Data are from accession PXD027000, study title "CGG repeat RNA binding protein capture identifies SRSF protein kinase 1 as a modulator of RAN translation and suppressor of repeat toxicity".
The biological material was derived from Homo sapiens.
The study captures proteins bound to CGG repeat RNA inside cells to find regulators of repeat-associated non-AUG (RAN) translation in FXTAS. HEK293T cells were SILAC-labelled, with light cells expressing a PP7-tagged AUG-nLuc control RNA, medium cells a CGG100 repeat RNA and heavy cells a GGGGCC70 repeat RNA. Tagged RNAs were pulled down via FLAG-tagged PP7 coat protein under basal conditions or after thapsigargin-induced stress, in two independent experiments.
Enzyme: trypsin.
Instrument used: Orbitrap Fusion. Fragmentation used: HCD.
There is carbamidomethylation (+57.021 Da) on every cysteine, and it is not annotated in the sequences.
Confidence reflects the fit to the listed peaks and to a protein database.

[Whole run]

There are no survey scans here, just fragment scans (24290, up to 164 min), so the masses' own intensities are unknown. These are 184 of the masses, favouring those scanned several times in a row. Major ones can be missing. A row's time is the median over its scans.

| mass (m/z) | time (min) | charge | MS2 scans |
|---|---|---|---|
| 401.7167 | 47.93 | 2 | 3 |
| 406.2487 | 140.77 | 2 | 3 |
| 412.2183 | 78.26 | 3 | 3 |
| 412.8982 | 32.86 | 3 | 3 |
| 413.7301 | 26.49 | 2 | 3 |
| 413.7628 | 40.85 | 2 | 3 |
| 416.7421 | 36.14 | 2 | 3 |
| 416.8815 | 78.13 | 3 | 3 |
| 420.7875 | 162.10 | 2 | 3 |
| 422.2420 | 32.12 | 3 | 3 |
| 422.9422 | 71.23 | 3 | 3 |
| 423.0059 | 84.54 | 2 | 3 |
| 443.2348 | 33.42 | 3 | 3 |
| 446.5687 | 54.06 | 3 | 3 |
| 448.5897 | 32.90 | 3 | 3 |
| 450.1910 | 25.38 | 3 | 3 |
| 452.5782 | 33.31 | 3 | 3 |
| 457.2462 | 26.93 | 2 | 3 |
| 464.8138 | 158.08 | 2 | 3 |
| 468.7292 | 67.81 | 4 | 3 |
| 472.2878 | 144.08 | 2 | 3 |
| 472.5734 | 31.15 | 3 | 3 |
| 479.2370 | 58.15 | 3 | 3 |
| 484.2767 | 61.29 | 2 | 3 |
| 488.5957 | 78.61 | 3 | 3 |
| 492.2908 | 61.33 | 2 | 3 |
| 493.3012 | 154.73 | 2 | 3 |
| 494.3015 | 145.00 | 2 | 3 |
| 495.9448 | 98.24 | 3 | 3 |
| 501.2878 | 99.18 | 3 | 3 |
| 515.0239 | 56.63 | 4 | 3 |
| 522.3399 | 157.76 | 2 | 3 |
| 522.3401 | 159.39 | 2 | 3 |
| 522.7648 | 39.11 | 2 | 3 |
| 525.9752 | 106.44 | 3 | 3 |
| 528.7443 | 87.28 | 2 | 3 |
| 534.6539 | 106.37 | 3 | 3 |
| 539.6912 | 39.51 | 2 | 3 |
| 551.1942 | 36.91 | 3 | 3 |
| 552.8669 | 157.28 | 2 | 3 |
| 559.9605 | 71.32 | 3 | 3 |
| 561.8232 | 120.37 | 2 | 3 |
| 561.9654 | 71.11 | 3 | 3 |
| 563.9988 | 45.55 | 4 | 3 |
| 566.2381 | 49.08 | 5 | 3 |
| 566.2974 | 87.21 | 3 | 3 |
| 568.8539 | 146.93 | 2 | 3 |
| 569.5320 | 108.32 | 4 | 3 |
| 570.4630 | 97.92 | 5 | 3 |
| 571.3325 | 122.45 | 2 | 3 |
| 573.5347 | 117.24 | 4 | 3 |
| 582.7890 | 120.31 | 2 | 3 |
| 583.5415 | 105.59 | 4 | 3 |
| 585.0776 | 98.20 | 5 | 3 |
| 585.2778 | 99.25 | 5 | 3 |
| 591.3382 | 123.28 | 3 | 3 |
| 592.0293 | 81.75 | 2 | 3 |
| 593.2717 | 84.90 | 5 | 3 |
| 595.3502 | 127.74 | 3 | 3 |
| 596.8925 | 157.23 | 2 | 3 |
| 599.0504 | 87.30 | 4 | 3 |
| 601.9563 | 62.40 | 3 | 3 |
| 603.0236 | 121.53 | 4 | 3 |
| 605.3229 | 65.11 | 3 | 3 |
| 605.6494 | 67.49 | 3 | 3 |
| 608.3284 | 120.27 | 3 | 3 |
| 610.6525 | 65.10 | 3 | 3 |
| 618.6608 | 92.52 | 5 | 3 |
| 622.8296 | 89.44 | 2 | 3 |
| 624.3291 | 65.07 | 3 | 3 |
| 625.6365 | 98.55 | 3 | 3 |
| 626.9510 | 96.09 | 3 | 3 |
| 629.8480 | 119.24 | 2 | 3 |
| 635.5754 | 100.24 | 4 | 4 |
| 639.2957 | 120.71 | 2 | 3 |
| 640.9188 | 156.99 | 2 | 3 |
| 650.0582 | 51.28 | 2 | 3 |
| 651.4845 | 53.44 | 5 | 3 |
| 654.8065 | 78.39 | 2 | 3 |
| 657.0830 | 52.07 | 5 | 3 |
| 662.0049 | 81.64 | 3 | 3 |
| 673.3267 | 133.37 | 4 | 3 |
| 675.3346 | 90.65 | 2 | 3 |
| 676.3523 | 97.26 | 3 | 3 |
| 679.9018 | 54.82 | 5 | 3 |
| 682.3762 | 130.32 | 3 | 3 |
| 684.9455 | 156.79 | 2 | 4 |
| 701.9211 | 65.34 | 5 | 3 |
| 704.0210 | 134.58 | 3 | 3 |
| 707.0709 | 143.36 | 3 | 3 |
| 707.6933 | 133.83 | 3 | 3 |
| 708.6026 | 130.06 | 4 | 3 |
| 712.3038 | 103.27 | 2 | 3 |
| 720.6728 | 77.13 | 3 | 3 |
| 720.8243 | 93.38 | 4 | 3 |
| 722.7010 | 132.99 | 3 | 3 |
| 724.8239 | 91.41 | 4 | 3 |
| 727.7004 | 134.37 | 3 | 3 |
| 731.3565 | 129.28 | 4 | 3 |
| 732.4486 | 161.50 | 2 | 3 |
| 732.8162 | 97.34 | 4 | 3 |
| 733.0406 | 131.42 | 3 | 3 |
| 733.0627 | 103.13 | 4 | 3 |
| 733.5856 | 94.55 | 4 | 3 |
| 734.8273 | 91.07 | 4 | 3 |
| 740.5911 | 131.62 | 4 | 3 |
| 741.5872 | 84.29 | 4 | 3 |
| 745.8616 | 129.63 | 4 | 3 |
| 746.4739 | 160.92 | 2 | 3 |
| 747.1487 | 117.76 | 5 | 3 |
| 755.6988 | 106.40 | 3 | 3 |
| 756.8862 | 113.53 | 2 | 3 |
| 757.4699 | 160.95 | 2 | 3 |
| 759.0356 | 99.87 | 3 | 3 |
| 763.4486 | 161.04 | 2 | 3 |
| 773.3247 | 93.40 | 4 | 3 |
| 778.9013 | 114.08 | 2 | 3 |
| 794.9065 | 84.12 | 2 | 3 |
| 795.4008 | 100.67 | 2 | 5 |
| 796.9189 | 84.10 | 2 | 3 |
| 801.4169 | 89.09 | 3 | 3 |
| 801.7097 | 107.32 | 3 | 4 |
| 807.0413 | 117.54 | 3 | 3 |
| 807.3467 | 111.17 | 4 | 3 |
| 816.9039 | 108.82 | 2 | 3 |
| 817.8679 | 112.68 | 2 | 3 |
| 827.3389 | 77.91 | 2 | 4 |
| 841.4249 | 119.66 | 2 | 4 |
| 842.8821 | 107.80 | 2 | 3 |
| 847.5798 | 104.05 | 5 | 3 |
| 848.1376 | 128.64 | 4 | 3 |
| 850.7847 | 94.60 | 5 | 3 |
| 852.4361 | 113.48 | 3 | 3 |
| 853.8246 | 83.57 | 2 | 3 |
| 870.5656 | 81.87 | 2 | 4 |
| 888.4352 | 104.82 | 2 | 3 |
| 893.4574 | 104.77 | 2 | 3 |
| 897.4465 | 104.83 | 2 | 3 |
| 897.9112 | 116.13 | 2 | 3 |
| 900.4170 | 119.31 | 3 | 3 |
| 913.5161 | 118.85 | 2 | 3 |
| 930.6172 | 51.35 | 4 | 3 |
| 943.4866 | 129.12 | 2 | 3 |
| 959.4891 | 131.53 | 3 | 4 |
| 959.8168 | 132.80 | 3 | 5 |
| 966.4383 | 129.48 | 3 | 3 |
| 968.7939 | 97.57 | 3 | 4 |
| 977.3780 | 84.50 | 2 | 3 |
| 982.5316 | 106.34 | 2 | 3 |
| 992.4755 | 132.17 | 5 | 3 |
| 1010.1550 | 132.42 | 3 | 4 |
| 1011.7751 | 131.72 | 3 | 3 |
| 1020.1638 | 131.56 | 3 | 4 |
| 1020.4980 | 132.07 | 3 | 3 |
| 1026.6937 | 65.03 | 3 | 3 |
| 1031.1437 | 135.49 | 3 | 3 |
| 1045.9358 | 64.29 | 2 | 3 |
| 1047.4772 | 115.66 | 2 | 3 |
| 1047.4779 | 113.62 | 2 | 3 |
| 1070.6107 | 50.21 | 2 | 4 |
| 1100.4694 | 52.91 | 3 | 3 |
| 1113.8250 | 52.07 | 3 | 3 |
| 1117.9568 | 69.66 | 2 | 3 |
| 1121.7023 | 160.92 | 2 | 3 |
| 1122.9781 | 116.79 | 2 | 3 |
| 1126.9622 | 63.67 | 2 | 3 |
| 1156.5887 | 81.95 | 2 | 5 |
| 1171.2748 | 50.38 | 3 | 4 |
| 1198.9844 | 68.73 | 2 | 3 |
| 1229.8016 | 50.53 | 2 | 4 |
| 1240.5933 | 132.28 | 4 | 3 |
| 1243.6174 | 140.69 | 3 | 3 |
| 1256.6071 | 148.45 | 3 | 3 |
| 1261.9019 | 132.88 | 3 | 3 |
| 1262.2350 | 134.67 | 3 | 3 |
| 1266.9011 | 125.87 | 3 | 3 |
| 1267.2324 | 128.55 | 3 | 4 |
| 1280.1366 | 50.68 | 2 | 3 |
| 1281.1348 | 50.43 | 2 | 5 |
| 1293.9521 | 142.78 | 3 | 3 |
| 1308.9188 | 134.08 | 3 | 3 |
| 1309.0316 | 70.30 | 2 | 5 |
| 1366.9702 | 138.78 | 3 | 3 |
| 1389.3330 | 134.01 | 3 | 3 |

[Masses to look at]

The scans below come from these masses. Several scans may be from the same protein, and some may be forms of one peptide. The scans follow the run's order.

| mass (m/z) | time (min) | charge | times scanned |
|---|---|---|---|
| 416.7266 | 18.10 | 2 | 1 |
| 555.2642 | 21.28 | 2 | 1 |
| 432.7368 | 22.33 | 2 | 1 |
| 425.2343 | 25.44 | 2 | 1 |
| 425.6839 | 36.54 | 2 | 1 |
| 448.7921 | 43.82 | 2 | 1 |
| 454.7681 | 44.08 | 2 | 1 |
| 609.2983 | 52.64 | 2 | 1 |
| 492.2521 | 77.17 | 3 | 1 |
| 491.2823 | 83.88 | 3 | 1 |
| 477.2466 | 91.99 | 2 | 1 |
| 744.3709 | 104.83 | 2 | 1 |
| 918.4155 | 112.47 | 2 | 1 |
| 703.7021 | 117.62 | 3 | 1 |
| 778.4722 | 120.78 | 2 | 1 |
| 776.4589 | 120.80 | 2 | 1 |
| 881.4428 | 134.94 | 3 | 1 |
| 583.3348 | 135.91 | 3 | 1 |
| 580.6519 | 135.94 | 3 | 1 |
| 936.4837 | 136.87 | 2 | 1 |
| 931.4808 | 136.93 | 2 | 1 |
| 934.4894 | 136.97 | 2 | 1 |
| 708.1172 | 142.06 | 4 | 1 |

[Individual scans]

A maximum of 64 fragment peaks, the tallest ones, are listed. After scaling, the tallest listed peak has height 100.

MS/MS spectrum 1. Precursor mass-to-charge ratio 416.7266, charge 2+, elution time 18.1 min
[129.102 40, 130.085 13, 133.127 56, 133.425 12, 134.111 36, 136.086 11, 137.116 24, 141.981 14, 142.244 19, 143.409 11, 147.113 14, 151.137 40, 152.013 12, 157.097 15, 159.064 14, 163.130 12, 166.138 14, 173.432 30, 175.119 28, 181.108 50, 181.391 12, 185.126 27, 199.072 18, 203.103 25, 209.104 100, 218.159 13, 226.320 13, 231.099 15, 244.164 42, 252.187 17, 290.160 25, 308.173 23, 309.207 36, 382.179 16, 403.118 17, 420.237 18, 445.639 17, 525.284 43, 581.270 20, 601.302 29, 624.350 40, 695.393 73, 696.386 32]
Ranking: {"HAVSEGTK[Label:2H(4)]": "99%"}
From: Histone H2B type 1-D (H2BC5, P58876) (or a close relative)
Fragment matches:
[129.102 40 none, 130.085 13 none, 133.127 56 y1-H2O, 133.425 12 none, 134.111 36 y1-NH3, 136.086 11 none, 137.116 24 none, 141.981 14 none, 142.244 19 none, 143.409 11 none, 147.113 14 none, 151.137 40 y1, 152.013 12 none, 157.097 15 none, 159.064 14 none, 163.130 12 none, 166.138 14 none, 173.432 30 none, 175.119 28 none, 181.108 50 a2, 181.391 12 none, 185.126 27 none, 199.072 18 none, 203.103 25 none, 209.104 100 b2, 218.159 13 none, 226.320 13 none, 231.099 15 none, 244.164 42 none, 252.187 17 y2, 290.160 25 b3-H2O, 308.173 23 b3, 309.207 36 y3, 382.179 16 none, 403.118 17 none, 420.237 18 y4-H2O, 445.639 17 none, 525.284 43 y5, 581.270 20 b6, 601.302 29 none, 624.350 40 y6, 695.393 73 y7, 696.386 32 none]

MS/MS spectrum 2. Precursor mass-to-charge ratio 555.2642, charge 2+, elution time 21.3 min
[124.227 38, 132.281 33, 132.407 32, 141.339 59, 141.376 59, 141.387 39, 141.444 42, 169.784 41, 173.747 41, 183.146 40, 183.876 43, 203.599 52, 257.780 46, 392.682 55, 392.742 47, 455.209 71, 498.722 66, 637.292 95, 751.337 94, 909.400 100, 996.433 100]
Ranking: {"LSSANGHEER[Label:13C(6)15N(4)]": "80%"}
From: RNA-binding protein 39 (RBM39, Q14498), if the peptide is right
Fragment matches:
[124.227 38 none, 132.281 33 none, 132.407 32 none, 141.339 59 none, 141.376 59 none, 141.387 39 none, 141.444 42 none, 169.784 41 none, 173.747 41 none, 183.146 40 none, 183.876 43 none, 203.599 52 none, 257.780 46 none, 392.682 55 none, 392.742 47 none, 455.209 71 y8++, 498.722 66 y9++, 637.292 95 y5, 751.337 94 y6, 909.400 100 y8, 996.433 100 y9]

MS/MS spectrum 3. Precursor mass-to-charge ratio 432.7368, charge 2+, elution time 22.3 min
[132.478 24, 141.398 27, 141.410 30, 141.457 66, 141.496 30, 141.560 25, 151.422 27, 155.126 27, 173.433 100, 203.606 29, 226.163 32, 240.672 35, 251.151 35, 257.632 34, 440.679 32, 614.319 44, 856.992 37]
Ranking: {"HLTASEAK[Label:13C(6)15N(2)]": "65%"}
From: Flap endonuclease 1 (FEN1, P39748), if the peptide is right
Fragment matches:
[132.478 24 none, 141.398 27 none, 141.410 30 none, 141.457 66 none, 141.496 30 none, 141.560 25 none, 151.422 27 none, 155.126 27 y1, 173.433 100 none, 203.606 29 none, 226.163 32 y2, 240.672 35 none, 251.151 35 b2, 257.632 34 none, 440.679 32 none, 614.319 44 y6, 856.992 37 none]

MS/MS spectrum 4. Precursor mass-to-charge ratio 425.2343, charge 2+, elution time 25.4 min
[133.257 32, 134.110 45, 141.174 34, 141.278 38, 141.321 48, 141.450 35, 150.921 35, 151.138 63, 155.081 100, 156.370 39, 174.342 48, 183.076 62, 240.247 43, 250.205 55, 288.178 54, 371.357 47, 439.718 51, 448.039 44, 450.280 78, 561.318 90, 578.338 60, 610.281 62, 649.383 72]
Ranking: {"EAAQEAVK[Label:2H(4)]": "99%"}
From: Heterogeneous nuclear ribonucleoprotein R (HNRNPR, O43390) (or a close relative)
Fragment matches:
[133.257 32 none, 134.110 45 y1-NH3, 141.174 34 none, 141.278 38 none, 141.321 48 none, 141.450 35 none, 150.921 35 none, 151.138 63 y1, 155.081 100 none, 156.370 39 none, 174.342 48 none, 183.076 62 b2-H2O, 240.247 43 none, 250.205 55 y2, 288.178 54 none, 371.357 47 none, 439.718 51 none, 448.039 44 none, 450.280 78 y4, 561.318 90 y5-NH3, 578.338 60 y5, 610.281 62 none, 649.383 72 y6]

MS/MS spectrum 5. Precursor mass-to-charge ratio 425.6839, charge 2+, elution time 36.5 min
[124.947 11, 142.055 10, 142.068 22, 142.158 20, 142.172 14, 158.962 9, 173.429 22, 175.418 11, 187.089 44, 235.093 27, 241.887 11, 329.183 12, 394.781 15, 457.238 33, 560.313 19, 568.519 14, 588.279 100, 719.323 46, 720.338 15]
Ranking: {"MMMQSGR[Label:13C(6)15N(4)]": "99%"}
From: ADP/ATP translocase 2 (SLC25A5, P05141) (or a close relative)
Fragment matches:
[124.947 11 none, 142.055 10 none, 142.068 22 none, 142.158 20 none, 142.172 14 none, 158.962 9 none, 173.429 22 none, 175.418 11 none, 187.089 44 none, 235.093 27 a2, 241.887 11 none, 329.183 12 y3, 394.781 15 none, 457.238 33 y4, 560.313 19 none, 568.519 14 none, 588.279 100 y5, 719.323 46 y6, 720.338 15 none]

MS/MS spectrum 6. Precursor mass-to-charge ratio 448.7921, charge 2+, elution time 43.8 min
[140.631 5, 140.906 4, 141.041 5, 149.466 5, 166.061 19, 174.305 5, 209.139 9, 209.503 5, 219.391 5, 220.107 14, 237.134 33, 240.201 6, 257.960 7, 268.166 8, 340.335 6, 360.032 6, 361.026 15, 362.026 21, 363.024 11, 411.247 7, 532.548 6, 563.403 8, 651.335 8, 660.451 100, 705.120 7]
Ranking: {"VHPAVVIR[Label:13C(6)]": "45%"}
From: Large ribosomal subunit protein uL14 (RPL23, P62829), if the peptide is right
Fragment matches:
[140.631 5 none, 140.906 4 none, 141.041 5 none, 149.466 5 none, 166.061 19 none, 174.305 5 none, 209.139 9 a2, 209.503 5 none, 219.391 5 none, 220.107 14 none, 237.134 33 b2, 240.201 6 none, 257.960 7 none, 268.166 8 int(PAV), 340.335 6 none, 360.032 6 none, 361.026 15 none, 362.026 21 none, 363.024 11 none, 411.247 7 none, 532.548 6 none, 563.403 8 y5, 651.335 8 none, 660.451 100 y6, 705.120 7 none]

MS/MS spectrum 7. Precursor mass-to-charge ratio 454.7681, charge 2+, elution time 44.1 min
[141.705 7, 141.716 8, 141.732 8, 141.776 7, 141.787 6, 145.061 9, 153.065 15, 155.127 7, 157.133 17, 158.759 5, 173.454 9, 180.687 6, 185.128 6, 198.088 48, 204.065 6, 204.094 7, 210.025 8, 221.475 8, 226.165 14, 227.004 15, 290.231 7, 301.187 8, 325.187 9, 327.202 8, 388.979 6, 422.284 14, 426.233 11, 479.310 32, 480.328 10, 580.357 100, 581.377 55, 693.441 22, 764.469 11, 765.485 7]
Ranking: {"GSAITGPVAK[Label:13C(6)15N(2)]": "99%"}
From: Large ribosomal subunit protein uL14 (RPL23, P62829)
Fragment matches:
[141.705 7 none, 141.716 8 none, 141.732 8 none, 141.776 7 none, 141.787 6 none, 145.061 9 b2, 153.065 15 none, 155.127 7 y1, 157.133 17 int(AI-CO), 158.759 5 none, 173.454 9 none, 180.687 6 none, 185.128 6 int(AI), 198.088 48 b3-H2O, 204.065 6 none, 204.094 7 none, 210.025 8 none, 221.475 8 none, 226.165 14 y2, 227.004 15 none, 290.231 7 none, 301.187 8 none, 325.187 9 int(GPVA), 327.202 8 none, 388.979 6 none, 422.284 14 y4, 426.233 11 none, 479.310 32 y5, 480.328 10 none, 580.357 100 y6, 581.377 55 none, 693.441 22 y7, 764.469 11 y8, 765.485 7 none]

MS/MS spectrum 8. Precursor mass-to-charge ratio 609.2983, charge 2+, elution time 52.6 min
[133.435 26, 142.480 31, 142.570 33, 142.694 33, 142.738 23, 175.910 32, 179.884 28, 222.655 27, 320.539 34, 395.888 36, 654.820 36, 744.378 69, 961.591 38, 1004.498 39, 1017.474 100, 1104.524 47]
Ranking: {"LSSGEDTTELR[Label:13C(6)15N(4)]": "65%"}
From: RNA-binding protein 27 (RBM27, Q9P2N5), if the peptide is right
Fragment matches:
[133.435 26 none, 142.480 31 none, 142.570 33 none, 142.694 33 none, 142.738 23 none, 175.910 32 none, 179.884 28 none, 222.655 27 none, 320.539 34 none, 395.888 36 none, 654.820 36 none, 744.378 69 y6, 961.591 38 none, 1004.498 39 none, 1017.474 100 y9, 1104.524 47 y10]

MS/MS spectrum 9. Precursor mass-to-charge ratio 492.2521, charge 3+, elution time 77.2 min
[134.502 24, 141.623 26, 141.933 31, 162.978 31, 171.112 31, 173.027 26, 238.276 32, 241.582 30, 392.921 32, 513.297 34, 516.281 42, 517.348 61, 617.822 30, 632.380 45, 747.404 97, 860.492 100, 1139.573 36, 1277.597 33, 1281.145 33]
Ranking: {"IGADEEIDDFK[Label:2H(4)]GR[Label:13C(6)]": "90%"}
From: Peptidyl-prolyl cis-trans isomerase-like 4 (PPIL4, Q8WUA2)
Fragment matches:
[134.502 24 none, 141.623 26 none, 141.933 31 none, 162.978 31 none, 171.112 31 b2, 173.027 26 none, 238.276 32 none, 241.582 30 none, 392.921 32 none, 513.297 34 none, 516.281 42 none, 517.348 61 y4, 617.822 30 none, 632.380 45 y5, 747.404 97 y6, 860.492 100 y7, 1139.573 36 none, 1277.597 33 b12-NH3, 1281.145 33 none]

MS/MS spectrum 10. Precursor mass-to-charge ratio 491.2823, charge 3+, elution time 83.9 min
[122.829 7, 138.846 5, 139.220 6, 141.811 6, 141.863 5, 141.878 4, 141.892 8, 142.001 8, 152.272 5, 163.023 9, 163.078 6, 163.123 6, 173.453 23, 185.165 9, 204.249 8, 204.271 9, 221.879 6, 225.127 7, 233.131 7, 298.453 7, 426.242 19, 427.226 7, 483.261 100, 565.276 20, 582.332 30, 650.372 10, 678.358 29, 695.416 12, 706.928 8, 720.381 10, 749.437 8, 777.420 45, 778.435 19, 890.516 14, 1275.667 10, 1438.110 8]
Ranking: {"NITPGVLPPDHAIK": "70%"}
From: Isoform C of N-acetyllactosaminide beta-1,6-N-acetylglucosaminyl-transferase (GCNT2, Q8N0V5-3), if the peptide is right
Fragment matches:
[122.829 7 none, 138.846 5 none, 139.220 6 none, 141.811 6 none, 141.863 5 none, 141.878 4 none, 141.892 8 none, 142.001 8 none, 152.272 5 none, 163.023 9 none, 163.078 6 none, 163.123 6 none, 173.453 23 none, 185.165 9 none, 204.249 8 none, 204.271 9 none, 221.879 6 none, 225.127 7 none, 233.131 7 none, 298.453 7 none, 426.242 19 b4, 427.226 7 none, 483.261 100 b5, 565.276 20 none, 582.332 30 b6, 650.372 10 none, 678.358 29 none, 695.416 12 b7, 706.928 8 none, 720.381 10 none, 749.437 8 none, 777.420 45 none, 778.435 19 none, 890.516 14 y8, 1275.667 10 none, 1438.110 8 none]

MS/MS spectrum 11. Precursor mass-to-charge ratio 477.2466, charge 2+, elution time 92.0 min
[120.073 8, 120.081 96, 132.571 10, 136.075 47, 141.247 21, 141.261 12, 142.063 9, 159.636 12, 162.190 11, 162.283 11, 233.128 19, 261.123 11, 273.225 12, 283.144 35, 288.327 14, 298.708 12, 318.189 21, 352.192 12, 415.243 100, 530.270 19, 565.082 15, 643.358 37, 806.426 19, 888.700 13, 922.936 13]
Ranking: {"FYIDPYK[Label:13C(6)15N(2)]": "99%"}
From: H/ACA ribonucleoprotein complex subunit 1 (GAR1, Q9NY12)
Fragment matches:
[120.073 8 none, 120.081 96 imm(F), 132.571 10 none, 136.075 47 imm(Y), 141.247 21 none, 141.261 12 none, 142.063 9 none, 159.636 12 none, 162.190 11 none, 162.283 11 none, 233.128 19 int(PY-CO), 261.123 11 int(PY), 273.225 12 none, 283.144 35 a2, 288.327 14 none, 298.708 12 none, 318.189 21 y2, 352.192 12 none, 415.243 100 y3, 530.270 19 y4, 565.082 15 none, 643.358 37 y5, 806.426 19 y6, 888.700 13 none, 922.936 13 none]

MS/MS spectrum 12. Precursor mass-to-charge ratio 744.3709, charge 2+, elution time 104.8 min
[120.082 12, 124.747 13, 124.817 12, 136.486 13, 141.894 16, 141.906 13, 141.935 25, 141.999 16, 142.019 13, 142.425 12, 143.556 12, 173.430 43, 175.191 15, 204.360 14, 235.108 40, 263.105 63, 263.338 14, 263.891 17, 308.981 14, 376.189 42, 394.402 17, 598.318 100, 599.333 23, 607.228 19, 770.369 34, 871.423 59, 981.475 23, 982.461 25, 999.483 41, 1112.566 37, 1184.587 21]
Ranking: {"DFIIQTGDPTGTGR[Label:13C(6)15N(4)]": "90%"}
From: Peptidyl-prolyl cis-trans isomerase-like 4 (PPIL4, Q8WUA2)
Fragment matches:
[120.082 12 imm(F), 124.747 13 none, 124.817 12 none, 136.486 13 none, 141.894 16 none, 141.906 13 none, 141.935 25 none, 141.999 16 none, 142.019 13 none, 142.425 12 none, 143.556 12 none, 173.430 43 none, 175.191 15 none, 204.360 14 none, 235.108 40 a2, 263.105 63 b2, 263.338 14 none, 263.891 17 none, 308.981 14 none, 376.189 42 b3, 394.402 17 none, 598.318 100 y6, 599.333 23 none, 607.228 19 none, 770.369 34 y8, 871.423 59 y9, 981.475 23 y10-H2O, 982.461 25 y10-NH3, 999.483 41 y10, 1112.566 37 y11, 1184.587 21 none]

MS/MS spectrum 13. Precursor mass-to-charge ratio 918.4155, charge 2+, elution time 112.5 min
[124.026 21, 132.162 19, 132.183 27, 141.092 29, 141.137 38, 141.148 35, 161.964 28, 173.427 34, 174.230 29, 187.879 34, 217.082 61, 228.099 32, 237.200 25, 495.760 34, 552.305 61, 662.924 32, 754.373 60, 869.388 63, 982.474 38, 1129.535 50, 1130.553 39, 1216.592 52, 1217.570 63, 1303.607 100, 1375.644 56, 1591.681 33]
Ranking: {"TDASSASSFLDSDELER[Label:13C(6)]": "99%"}
From: RNA-binding protein 39 (RBM39, Q14498)
Fragment matches:
[124.026 21 none, 132.162 19 none, 132.183 27 none, 141.092 29 none, 141.137 38 none, 141.148 35 none, 161.964 28 none, 173.427 34 none, 174.230 29 none, 187.879 34 none, 217.082 61 b2, 228.099 32 none, 237.200 25 none, 495.760 34 none, 552.305 61 y4, 662.924 32 none, 754.373 60 y6, 869.388 63 y7, 982.474 38 y8, 1129.535 50 y9, 1130.553 39 none, 1216.592 52 y10, 1217.570 63 none, 1303.607 100 y11, 1375.644 56 none, 1591.681 33 none]

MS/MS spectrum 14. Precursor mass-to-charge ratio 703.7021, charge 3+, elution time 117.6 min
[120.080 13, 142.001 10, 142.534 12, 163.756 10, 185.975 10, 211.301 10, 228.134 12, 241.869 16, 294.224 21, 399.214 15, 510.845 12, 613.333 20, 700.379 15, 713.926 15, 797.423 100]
Ranking: {"INETFVDK[Label:2H(4)]DFVPYQDIR[Label:13C(6)]": "85%"}
From: Peptidyl-prolyl cis-trans isomerase-like 4 (PPIL4, Q8WUA2)
Fragment matches:
[120.080 13 imm(F), 142.001 10 none, 142.534 12 none, 163.756 10 none, 185.975 10 none, 211.301 10 none, 228.134 12 b2, 241.869 16 none, 294.224 21 y2, 399.214 15 y6++, 510.845 12 none, 613.333 20 none, 700.379 15 y5, 713.926 15 none, 797.423 100 y6]

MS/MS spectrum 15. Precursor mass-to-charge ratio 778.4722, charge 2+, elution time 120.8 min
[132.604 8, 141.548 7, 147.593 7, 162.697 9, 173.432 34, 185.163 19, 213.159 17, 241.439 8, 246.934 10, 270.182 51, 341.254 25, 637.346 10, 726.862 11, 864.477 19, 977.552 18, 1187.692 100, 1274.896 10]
Ranking: {"VLGVPIIVQASQAEK[Label:2H(4)]": "90%"}
From: RNA-binding protein 39 (RBM39, Q14498)
Fragment matches:
[132.604 8 none, 141.548 7 none, 147.593 7 none, 162.697 9 none, 173.432 34 none, 185.163 19 a2, 213.159 17 b2, 241.439 8 none, 246.934 10 none, 270.182 51 b3, 341.254 25 none, 637.346 10 y6, 726.862 11 none, 864.477 19 y8, 977.552 18 y9, 1187.692 100 y11, 1274.896 10 none]

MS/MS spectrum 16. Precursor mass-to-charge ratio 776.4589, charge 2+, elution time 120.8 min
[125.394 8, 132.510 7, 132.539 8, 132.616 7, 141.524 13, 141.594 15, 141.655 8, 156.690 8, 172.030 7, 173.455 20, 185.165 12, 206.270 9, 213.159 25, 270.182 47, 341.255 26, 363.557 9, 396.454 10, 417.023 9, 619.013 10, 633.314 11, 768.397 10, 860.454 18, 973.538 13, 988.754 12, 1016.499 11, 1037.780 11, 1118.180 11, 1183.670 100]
Against scan 15, the neutral mass is about 4.03 Da lighter. Recurring here: that scan's b2 and b3. Moved by the same mass: scan 15's y6 to 633.314, y8 to 860.454, y9 to 973.538, y11 to 1183.670.
Ranking: {"VLGVPIIVQASQAEK": "90%"}
From: RNA-binding protein 39 (RBM39, Q14498)
Fragment matches:
[125.394 8 none, 132.510 7 none, 132.539 8 none, 132.616 7 none, 141.524 13 none, 141.594 15 none, 141.655 8 none, 156.690 8 none, 172.030 7 none, 173.455 20 none, 185.165 12 a2, 206.270 9 none, 213.159 25 b2, 270.182 47 b3, 341.255 26 none, 363.557 9 none, 396.454 10 none, 417.023 9 none, 619.013 10 none, 633.314 11 y6, 768.397 10 none, 860.454 18 y8, 973.538 13 y9, 988.754 12 none, 1016.499 11 none, 1037.780 11 none, 1118.180 11 none, 1183.670 100 y11]

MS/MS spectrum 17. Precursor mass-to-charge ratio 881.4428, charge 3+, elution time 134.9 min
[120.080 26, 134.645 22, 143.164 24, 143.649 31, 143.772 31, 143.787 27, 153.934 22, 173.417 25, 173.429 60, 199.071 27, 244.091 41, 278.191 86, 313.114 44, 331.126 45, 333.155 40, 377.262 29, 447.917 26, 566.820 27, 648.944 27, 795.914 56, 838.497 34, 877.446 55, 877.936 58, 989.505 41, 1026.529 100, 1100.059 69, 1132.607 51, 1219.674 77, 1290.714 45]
Ranking: {"GGESIFGQLYGDQASFFEAEK[Label:2H(4)]VPR[Label:13C(6)]": "99%"}
From: Peptidyl-prolyl cis-trans isomerase-like 4 (PPIL4, Q8WUA2)
Fragment matches:
[120.080 26 imm(F), 134.645 22 none, 143.164 24 none, 143.649 31 none, 143.772 31 none, 143.787 27 none, 153.934 22 none, 173.417 25 none, 173.429 60 none, 199.071 27 none, 244.091 41 b3, 278.191 86 y2, 313.114 44 b4-H2O, 331.126 45 b4, 333.155 40 int(FGQ), 377.262 29 y3, 447.917 26 none, 566.820 27 y9++, 648.944 27 none, 795.914 56 y14++, 838.497 34 y7, 877.446 55 y15++, 877.936 58 none, 989.505 41 y17-NH3++, 1026.529 100 y18++, 1100.059 69 y19++, 1132.607 51 none, 1219.674 77 y10, 1290.714 45 y11]

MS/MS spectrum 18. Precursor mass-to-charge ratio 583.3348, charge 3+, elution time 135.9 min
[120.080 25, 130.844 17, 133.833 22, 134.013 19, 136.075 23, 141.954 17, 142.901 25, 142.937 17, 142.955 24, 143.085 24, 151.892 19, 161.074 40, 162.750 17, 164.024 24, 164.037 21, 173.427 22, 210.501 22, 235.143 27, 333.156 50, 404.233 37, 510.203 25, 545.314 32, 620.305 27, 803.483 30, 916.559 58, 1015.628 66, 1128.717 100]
Ranking: {"GMGGAFVLVLYDEIK[Label:2H(4)]K[Label:2H(4)]": "45%", "GMGGAFVLVLYDELK[Label:2H(4)]K[Label:2H(4)]": "45%"}
From: ADP/ATP translocase 2 (SLC25A5, P05141) (or a close relative)
Fragment matches (first sequence):
[120.080 25 imm(F), 130.844 17 none, 133.833 22 none, 134.013 19 none, 136.075 23 imm(Y), 141.954 17 none, 142.901 25 none, 142.937 17 none, 142.955 24 none, 143.085 24 none, 151.892 19 none, 161.074 40 a2, 162.750 17 none, 164.024 24 none, 164.037 21 none, 173.427 22 none, 210.501 22 none, 235.143 27 none, 333.156 50 int(GGAF), 404.233 37 none, 510.203 25 none, 545.314 32 none, 620.305 27 none, 803.483 30 y6, 916.559 58 y7, 1015.628 66 y8, 1128.717 100 y9]

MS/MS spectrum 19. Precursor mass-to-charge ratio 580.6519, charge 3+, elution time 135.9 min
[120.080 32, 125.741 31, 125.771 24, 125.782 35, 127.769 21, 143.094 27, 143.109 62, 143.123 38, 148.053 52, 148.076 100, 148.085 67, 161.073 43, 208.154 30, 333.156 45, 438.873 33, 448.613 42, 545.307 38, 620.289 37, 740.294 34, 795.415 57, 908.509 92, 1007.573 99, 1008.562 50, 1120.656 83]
Ranking: {"GMGGAFVLVLYDEIKK": "45%", "GMGGAFVLVLYDELKK": "45%"}
From: ADP/ATP translocase 2 (SLC25A5, P05141) (or a close relative)
Fragment matches (first sequence):
[120.080 32 imm(F), 125.741 31 none, 125.771 24 none, 125.782 35 none, 127.769 21 none, 143.094 27 none, 143.109 62 none, 143.123 38 none, 148.053 52 none, 148.076 100 none, 148.085 67 none, 161.073 43 a2, 208.154 30 none, 333.156 45 int(GGAF), 438.873 33 none, 448.613 42 none, 545.307 38 none, 620.289 37 b7, 740.294 34 none, 795.415 57 y6, 908.509 92 y7, 1007.573 99 y8, 1008.562 50 none, 1120.656 83 y9]

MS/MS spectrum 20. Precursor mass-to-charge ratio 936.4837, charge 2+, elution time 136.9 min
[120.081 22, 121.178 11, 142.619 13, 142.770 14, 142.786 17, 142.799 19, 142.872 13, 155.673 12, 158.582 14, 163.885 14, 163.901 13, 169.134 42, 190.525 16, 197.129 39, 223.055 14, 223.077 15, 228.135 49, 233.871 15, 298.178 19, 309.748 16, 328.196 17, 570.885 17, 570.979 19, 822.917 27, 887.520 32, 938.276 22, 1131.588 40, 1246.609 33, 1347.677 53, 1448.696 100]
Ranking: {"LNPVTTDEDLEIIFSR[Label:13C(6)15N(4)]": "90%"}
From: Peptidyl-prolyl cis-trans isomerase-like 4 (PPIL4, Q8WUA2)
Fragment matches:
[120.081 22 imm(F), 121.178 11 none, 142.619 13 none, 142.770 14 none, 142.786 17 none, 142.799 19 none, 142.872 13 none, 155.673 12 none, 158.582 14 none, 163.885 14 none, 163.901 13 none, 169.134 42 int(PV-CO), 190.525 16 none, 197.129 39 int(PV), 223.055 14 none, 223.077 15 none, 228.135 49 b2, 233.871 15 none, 298.178 19 int(PVT), 309.748 16 none, 328.196 17 none, 570.885 17 none, 570.979 19 none, 822.917 27 y14++, 887.520 32 y7, 938.276 22 none, 1131.588 40 y9, 1246.609 33 y10, 1347.677 53 y11, 1448.696 100 y12]

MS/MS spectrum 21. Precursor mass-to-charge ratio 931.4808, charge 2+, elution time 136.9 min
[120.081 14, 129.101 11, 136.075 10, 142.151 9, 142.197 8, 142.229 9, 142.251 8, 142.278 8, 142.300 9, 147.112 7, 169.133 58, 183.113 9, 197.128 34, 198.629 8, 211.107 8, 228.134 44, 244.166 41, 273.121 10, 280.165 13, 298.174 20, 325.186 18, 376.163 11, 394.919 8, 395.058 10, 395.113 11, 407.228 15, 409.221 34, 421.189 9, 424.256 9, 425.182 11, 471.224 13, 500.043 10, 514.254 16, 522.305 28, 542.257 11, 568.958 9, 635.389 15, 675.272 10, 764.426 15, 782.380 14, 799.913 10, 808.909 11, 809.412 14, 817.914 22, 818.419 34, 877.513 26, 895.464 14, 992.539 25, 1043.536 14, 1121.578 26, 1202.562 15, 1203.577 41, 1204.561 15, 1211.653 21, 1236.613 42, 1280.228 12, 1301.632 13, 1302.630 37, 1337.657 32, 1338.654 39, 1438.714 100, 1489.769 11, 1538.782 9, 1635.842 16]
Compared with scan 20, this peptide measures about 10.01 Da lighter. Shared peaks include scan 20's b2. Moved by the same mass: scan 20's y7 to 877.513, y9 to 1121.578, y10 to 1236.613, y11 to 1337.657, y12 to 1438.714.
Ranking: {"LNPVTTDEDLEIIFSR": "99%"}
From: Peptidyl-prolyl cis-trans isomerase-like 4 (PPIL4, Q8WUA2)
Fragment matches:
[120.081 14 imm(F), 129.101 11 none, 136.075 10 none, 142.151 9 none, 142.197 8 none, 142.229 9 none, 142.251 8 none, 142.278 8 none, 142.300 9 none, 147.112 7 none, 169.133 58 int(PV-CO), 183.113 9 none, 197.128 34 int(PV), 198.629 8 none, 211.107 8 b2-NH3, 228.134 44 b2, 244.166 41 none, 273.121 10 none, 280.165 13 int(PVT-H2O), 298.174 20 int(PVT), 325.186 18 b3, 376.163 11 none, 394.919 8 none, 395.058 10 none, 395.113 11 none, 407.228 15 b4-NH3, 409.221 34 y3, 421.189 9 none, 424.256 9 b4, 425.182 11 none, 471.224 13 none, 500.043 10 none, 514.254 16 int(PVTTD), 522.305 28 y4, 542.257 11 none, 568.958 9 none, 635.389 15 y5, 675.272 10 none, 764.426 15 y6, 782.380 14 none, 799.913 10 none, 808.909 11 y14-H2O++, 809.412 14 y14-NH3++, 817.914 22 y14++, 818.419 34 y14++ 13C, 877.513 26 y7, 895.464 14 none, 992.539 25 y8, 1043.536 14 none, 1121.578 26 y9, 1202.562 15 none, 1203.577 41 none, 1204.561 15 none, 1211.653 21 none, 1236.613 42 y10, 1280.228 12 none, 1301.632 13 none, 1302.630 37 none, 1337.657 32 y11, 1338.654 39 y11 13C, 1438.714 100 y12, 1489.769 11 none, 1538.782 9 none, 1635.842 16 none]

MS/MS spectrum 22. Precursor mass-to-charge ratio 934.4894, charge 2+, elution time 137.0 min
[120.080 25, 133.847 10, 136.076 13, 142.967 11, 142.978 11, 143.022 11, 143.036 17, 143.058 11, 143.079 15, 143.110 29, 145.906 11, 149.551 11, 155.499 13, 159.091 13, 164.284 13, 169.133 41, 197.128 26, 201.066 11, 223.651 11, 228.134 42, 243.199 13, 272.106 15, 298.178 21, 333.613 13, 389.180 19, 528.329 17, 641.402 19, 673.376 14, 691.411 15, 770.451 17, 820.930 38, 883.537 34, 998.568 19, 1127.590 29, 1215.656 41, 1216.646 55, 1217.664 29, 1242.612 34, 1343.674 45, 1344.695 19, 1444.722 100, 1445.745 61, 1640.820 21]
Relative to scan 21, this peptide measures about 6.02 Da heavier. The peaks in common include that scan's b2. Moved by the same mass: that scan's y4 to 528.329, y5 to 641.402, y6 to 770.451, y7 to 883.537, y8 to 998.568.
Ranking: {"LNPVTTDEDLEIIFSR[Label:13C(6)]": "99%"}
From: Peptidyl-prolyl cis-trans isomerase-like 4 (PPIL4, Q8WUA2)
Fragment matches:
[120.080 25 imm(F), 133.847 10 none, 136.076 13 none, 142.967 11 none, 142.978 11 none, 143.022 11 none, 143.036 17 none, 143.058 11 none, 143.079 15 none, 143.110 29 none, 145.906 11 none, 149.551 11 none, 155.499 13 none, 159.091 13 none, 164.284 13 none, 169.133 41 int(PV-CO), 197.128 26 int(PV), 201.066 11 none, 223.651 11 none, 228.134 42 b2, 243.199 13 none, 272.106 15 none, 298.178 21 int(PVT), 333.613 13 none, 389.180 19 none, 528.329 17 y4, 641.402 19 y5, 673.376 14 none, 691.411 15 none, 770.451 17 y6, 820.930 38 y14++, 883.537 34 y7, 998.568 19 y8, 1127.590 29 y9, 1215.656 41 none, 1216.646 55 none, 1217.664 29 none, 1242.612 34 y10, 1343.674 45 y11, 1344.695 19 none, 1444.722 100 y12, 1445.745 61 none, 1640.820 21 y14]

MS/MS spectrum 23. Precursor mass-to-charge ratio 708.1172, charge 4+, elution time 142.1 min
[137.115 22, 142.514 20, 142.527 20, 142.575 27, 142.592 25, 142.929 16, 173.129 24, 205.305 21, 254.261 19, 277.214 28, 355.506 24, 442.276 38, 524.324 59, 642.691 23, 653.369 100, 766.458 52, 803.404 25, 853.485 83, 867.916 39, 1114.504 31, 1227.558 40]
Ranking: {"K[Label:13C(6)15N(2)]QDFDEDDILK[Label:13C(6)15N(2)]ELEELSLEAQGIK[Label:13C(6)15N(2)]": "90%"}
From: Eukaryotic translation initiation factor 5B (EIF5B, O60841)
Fragment matches:
[137.115 22 y1-H2O, 142.514 20 none, 142.527 20 none, 142.575 27 none, 142.592 25 none, 142.929 16 none, 173.129 24 none, 205.305 21 none, 254.261 19 none, 277.214 28 none, 355.506 24 none, 442.276 38 none, 524.324 59 y5, 642.691 23 none, 653.369 100 y6, 766.458 52 y7, 803.404 25 b13++, 853.485 83 y8, 867.916 39 b14++, 1114.504 31 none, 1227.558 40 b10]

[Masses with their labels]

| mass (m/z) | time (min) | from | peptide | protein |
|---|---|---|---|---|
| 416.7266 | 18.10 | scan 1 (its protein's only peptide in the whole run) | HAVSEGTK[Label:2H(4)] | H2BC5 (or a close relative) (rests on one peptide) |
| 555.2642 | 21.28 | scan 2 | LSSANGHEER[Label:13C(6)15N(4)] (uncertain) | RBM39, if the peptide is right |
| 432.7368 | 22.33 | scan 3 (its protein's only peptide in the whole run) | HLTASEAK[Label:13C(6)15N(2)] (uncertain) | FEN1, if the peptide is right (rests on one peptide) |
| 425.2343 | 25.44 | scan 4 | EAAQEAVK[Label:2H(4)] | HNRNPR (or a close relative) |
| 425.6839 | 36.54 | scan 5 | MMMQSGR[Label:13C(6)15N(4)] | SLC25A5 (or a close relative) |
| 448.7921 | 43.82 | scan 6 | VHPAVVIR[Label:13C(6)] (only a guess) | RPL23, if the peptide is right |
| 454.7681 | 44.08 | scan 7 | GSAITGPVAK[Label:13C(6)15N(2)] | RPL23 |
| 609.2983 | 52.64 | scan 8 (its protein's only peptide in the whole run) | LSSGEDTTELR[Label:13C(6)15N(4)] (uncertain) | RBM27, if the peptide is right (rests on one peptide) |
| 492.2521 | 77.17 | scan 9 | IGADEEIDDFK[Label:2H(4)]GR[Label:13C(6)] | PPIL4 |
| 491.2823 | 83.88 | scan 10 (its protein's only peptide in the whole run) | NITPGVLPPDHAIK (uncertain) | GCNT2, if the peptide is right (rests on one peptide) |
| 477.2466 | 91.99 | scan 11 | FYIDPYK[Label:13C(6)15N(2)] | GAR1 |
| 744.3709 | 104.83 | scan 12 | DFIIQTGDPTGTGR[Label:13C(6)15N(4)] | PPIL4 |
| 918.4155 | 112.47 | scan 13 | TDASSASSFLDSDELER[Label:13C(6)] | RBM39 |
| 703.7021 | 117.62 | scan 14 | INETFVDK[Label:2H(4)]DFVPYQDIR[Label:13C(6)] | PPIL4 |
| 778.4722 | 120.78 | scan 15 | VLGVPIIVQASQAEK[Label:2H(4)] | RBM39 |
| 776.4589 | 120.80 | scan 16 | VLGVPIIVQASQAEK | RBM39 |
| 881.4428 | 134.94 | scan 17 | GGESIFGQLYGDQASFFEAEK[Label:2H(4)]VPR[Label:13C(6)] | PPIL4 |
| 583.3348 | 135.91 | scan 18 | GMGGAFVLVLYDEIK[Label:2H(4)]K[Label:2H(4)] (I or L uncertain) | SLC25A5 (or a close relative) |
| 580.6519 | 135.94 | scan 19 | GMGGAFVLVLYDEIKK (I or L uncertain) | SLC25A5 (or a close relative) |
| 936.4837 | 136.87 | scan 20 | LNPVTTDEDLEIIFSR[Label:13C(6)15N(4)] | PPIL4 |
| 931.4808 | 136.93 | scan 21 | LNPVTTDEDLEIIFSR | PPIL4 |
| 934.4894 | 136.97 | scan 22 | LNPVTTDEDLEIIFSR[Label:13C(6)] | PPIL4 |
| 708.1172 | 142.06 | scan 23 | K[Label:13C(6)15N(2)]QDFDEDDILK[Label:13C(6)15N(2)]ELEELSLEAQGIK[Label:13C(6)15N(2)] | EIF5B |

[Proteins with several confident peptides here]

- Scans 5, 18 and 19: 2 peptides of ADP/ATP translocase 2 (SLC25A5, P05141). These scans cover residues 238-244 and 281-296 of its 298 residues. Each could also come from a close relative.
- Scans 9, 12, 14, 17, 20, 21 and 22: 5 peptides of Peptidyl-prolyl cis-trans isomerase-like 4 (PPIL4, Q8WUA2). These scans cover residues 48-85, 139-155, 191-203 and 247-262 of its 492 residues.
- Scans 13, 15 and 16: 2 peptides of RNA-binding protein 39 (RBM39, Q14498). These scans cover residues 218-232 and 330-346 of its 530 residues. Scan 2 may belong here too.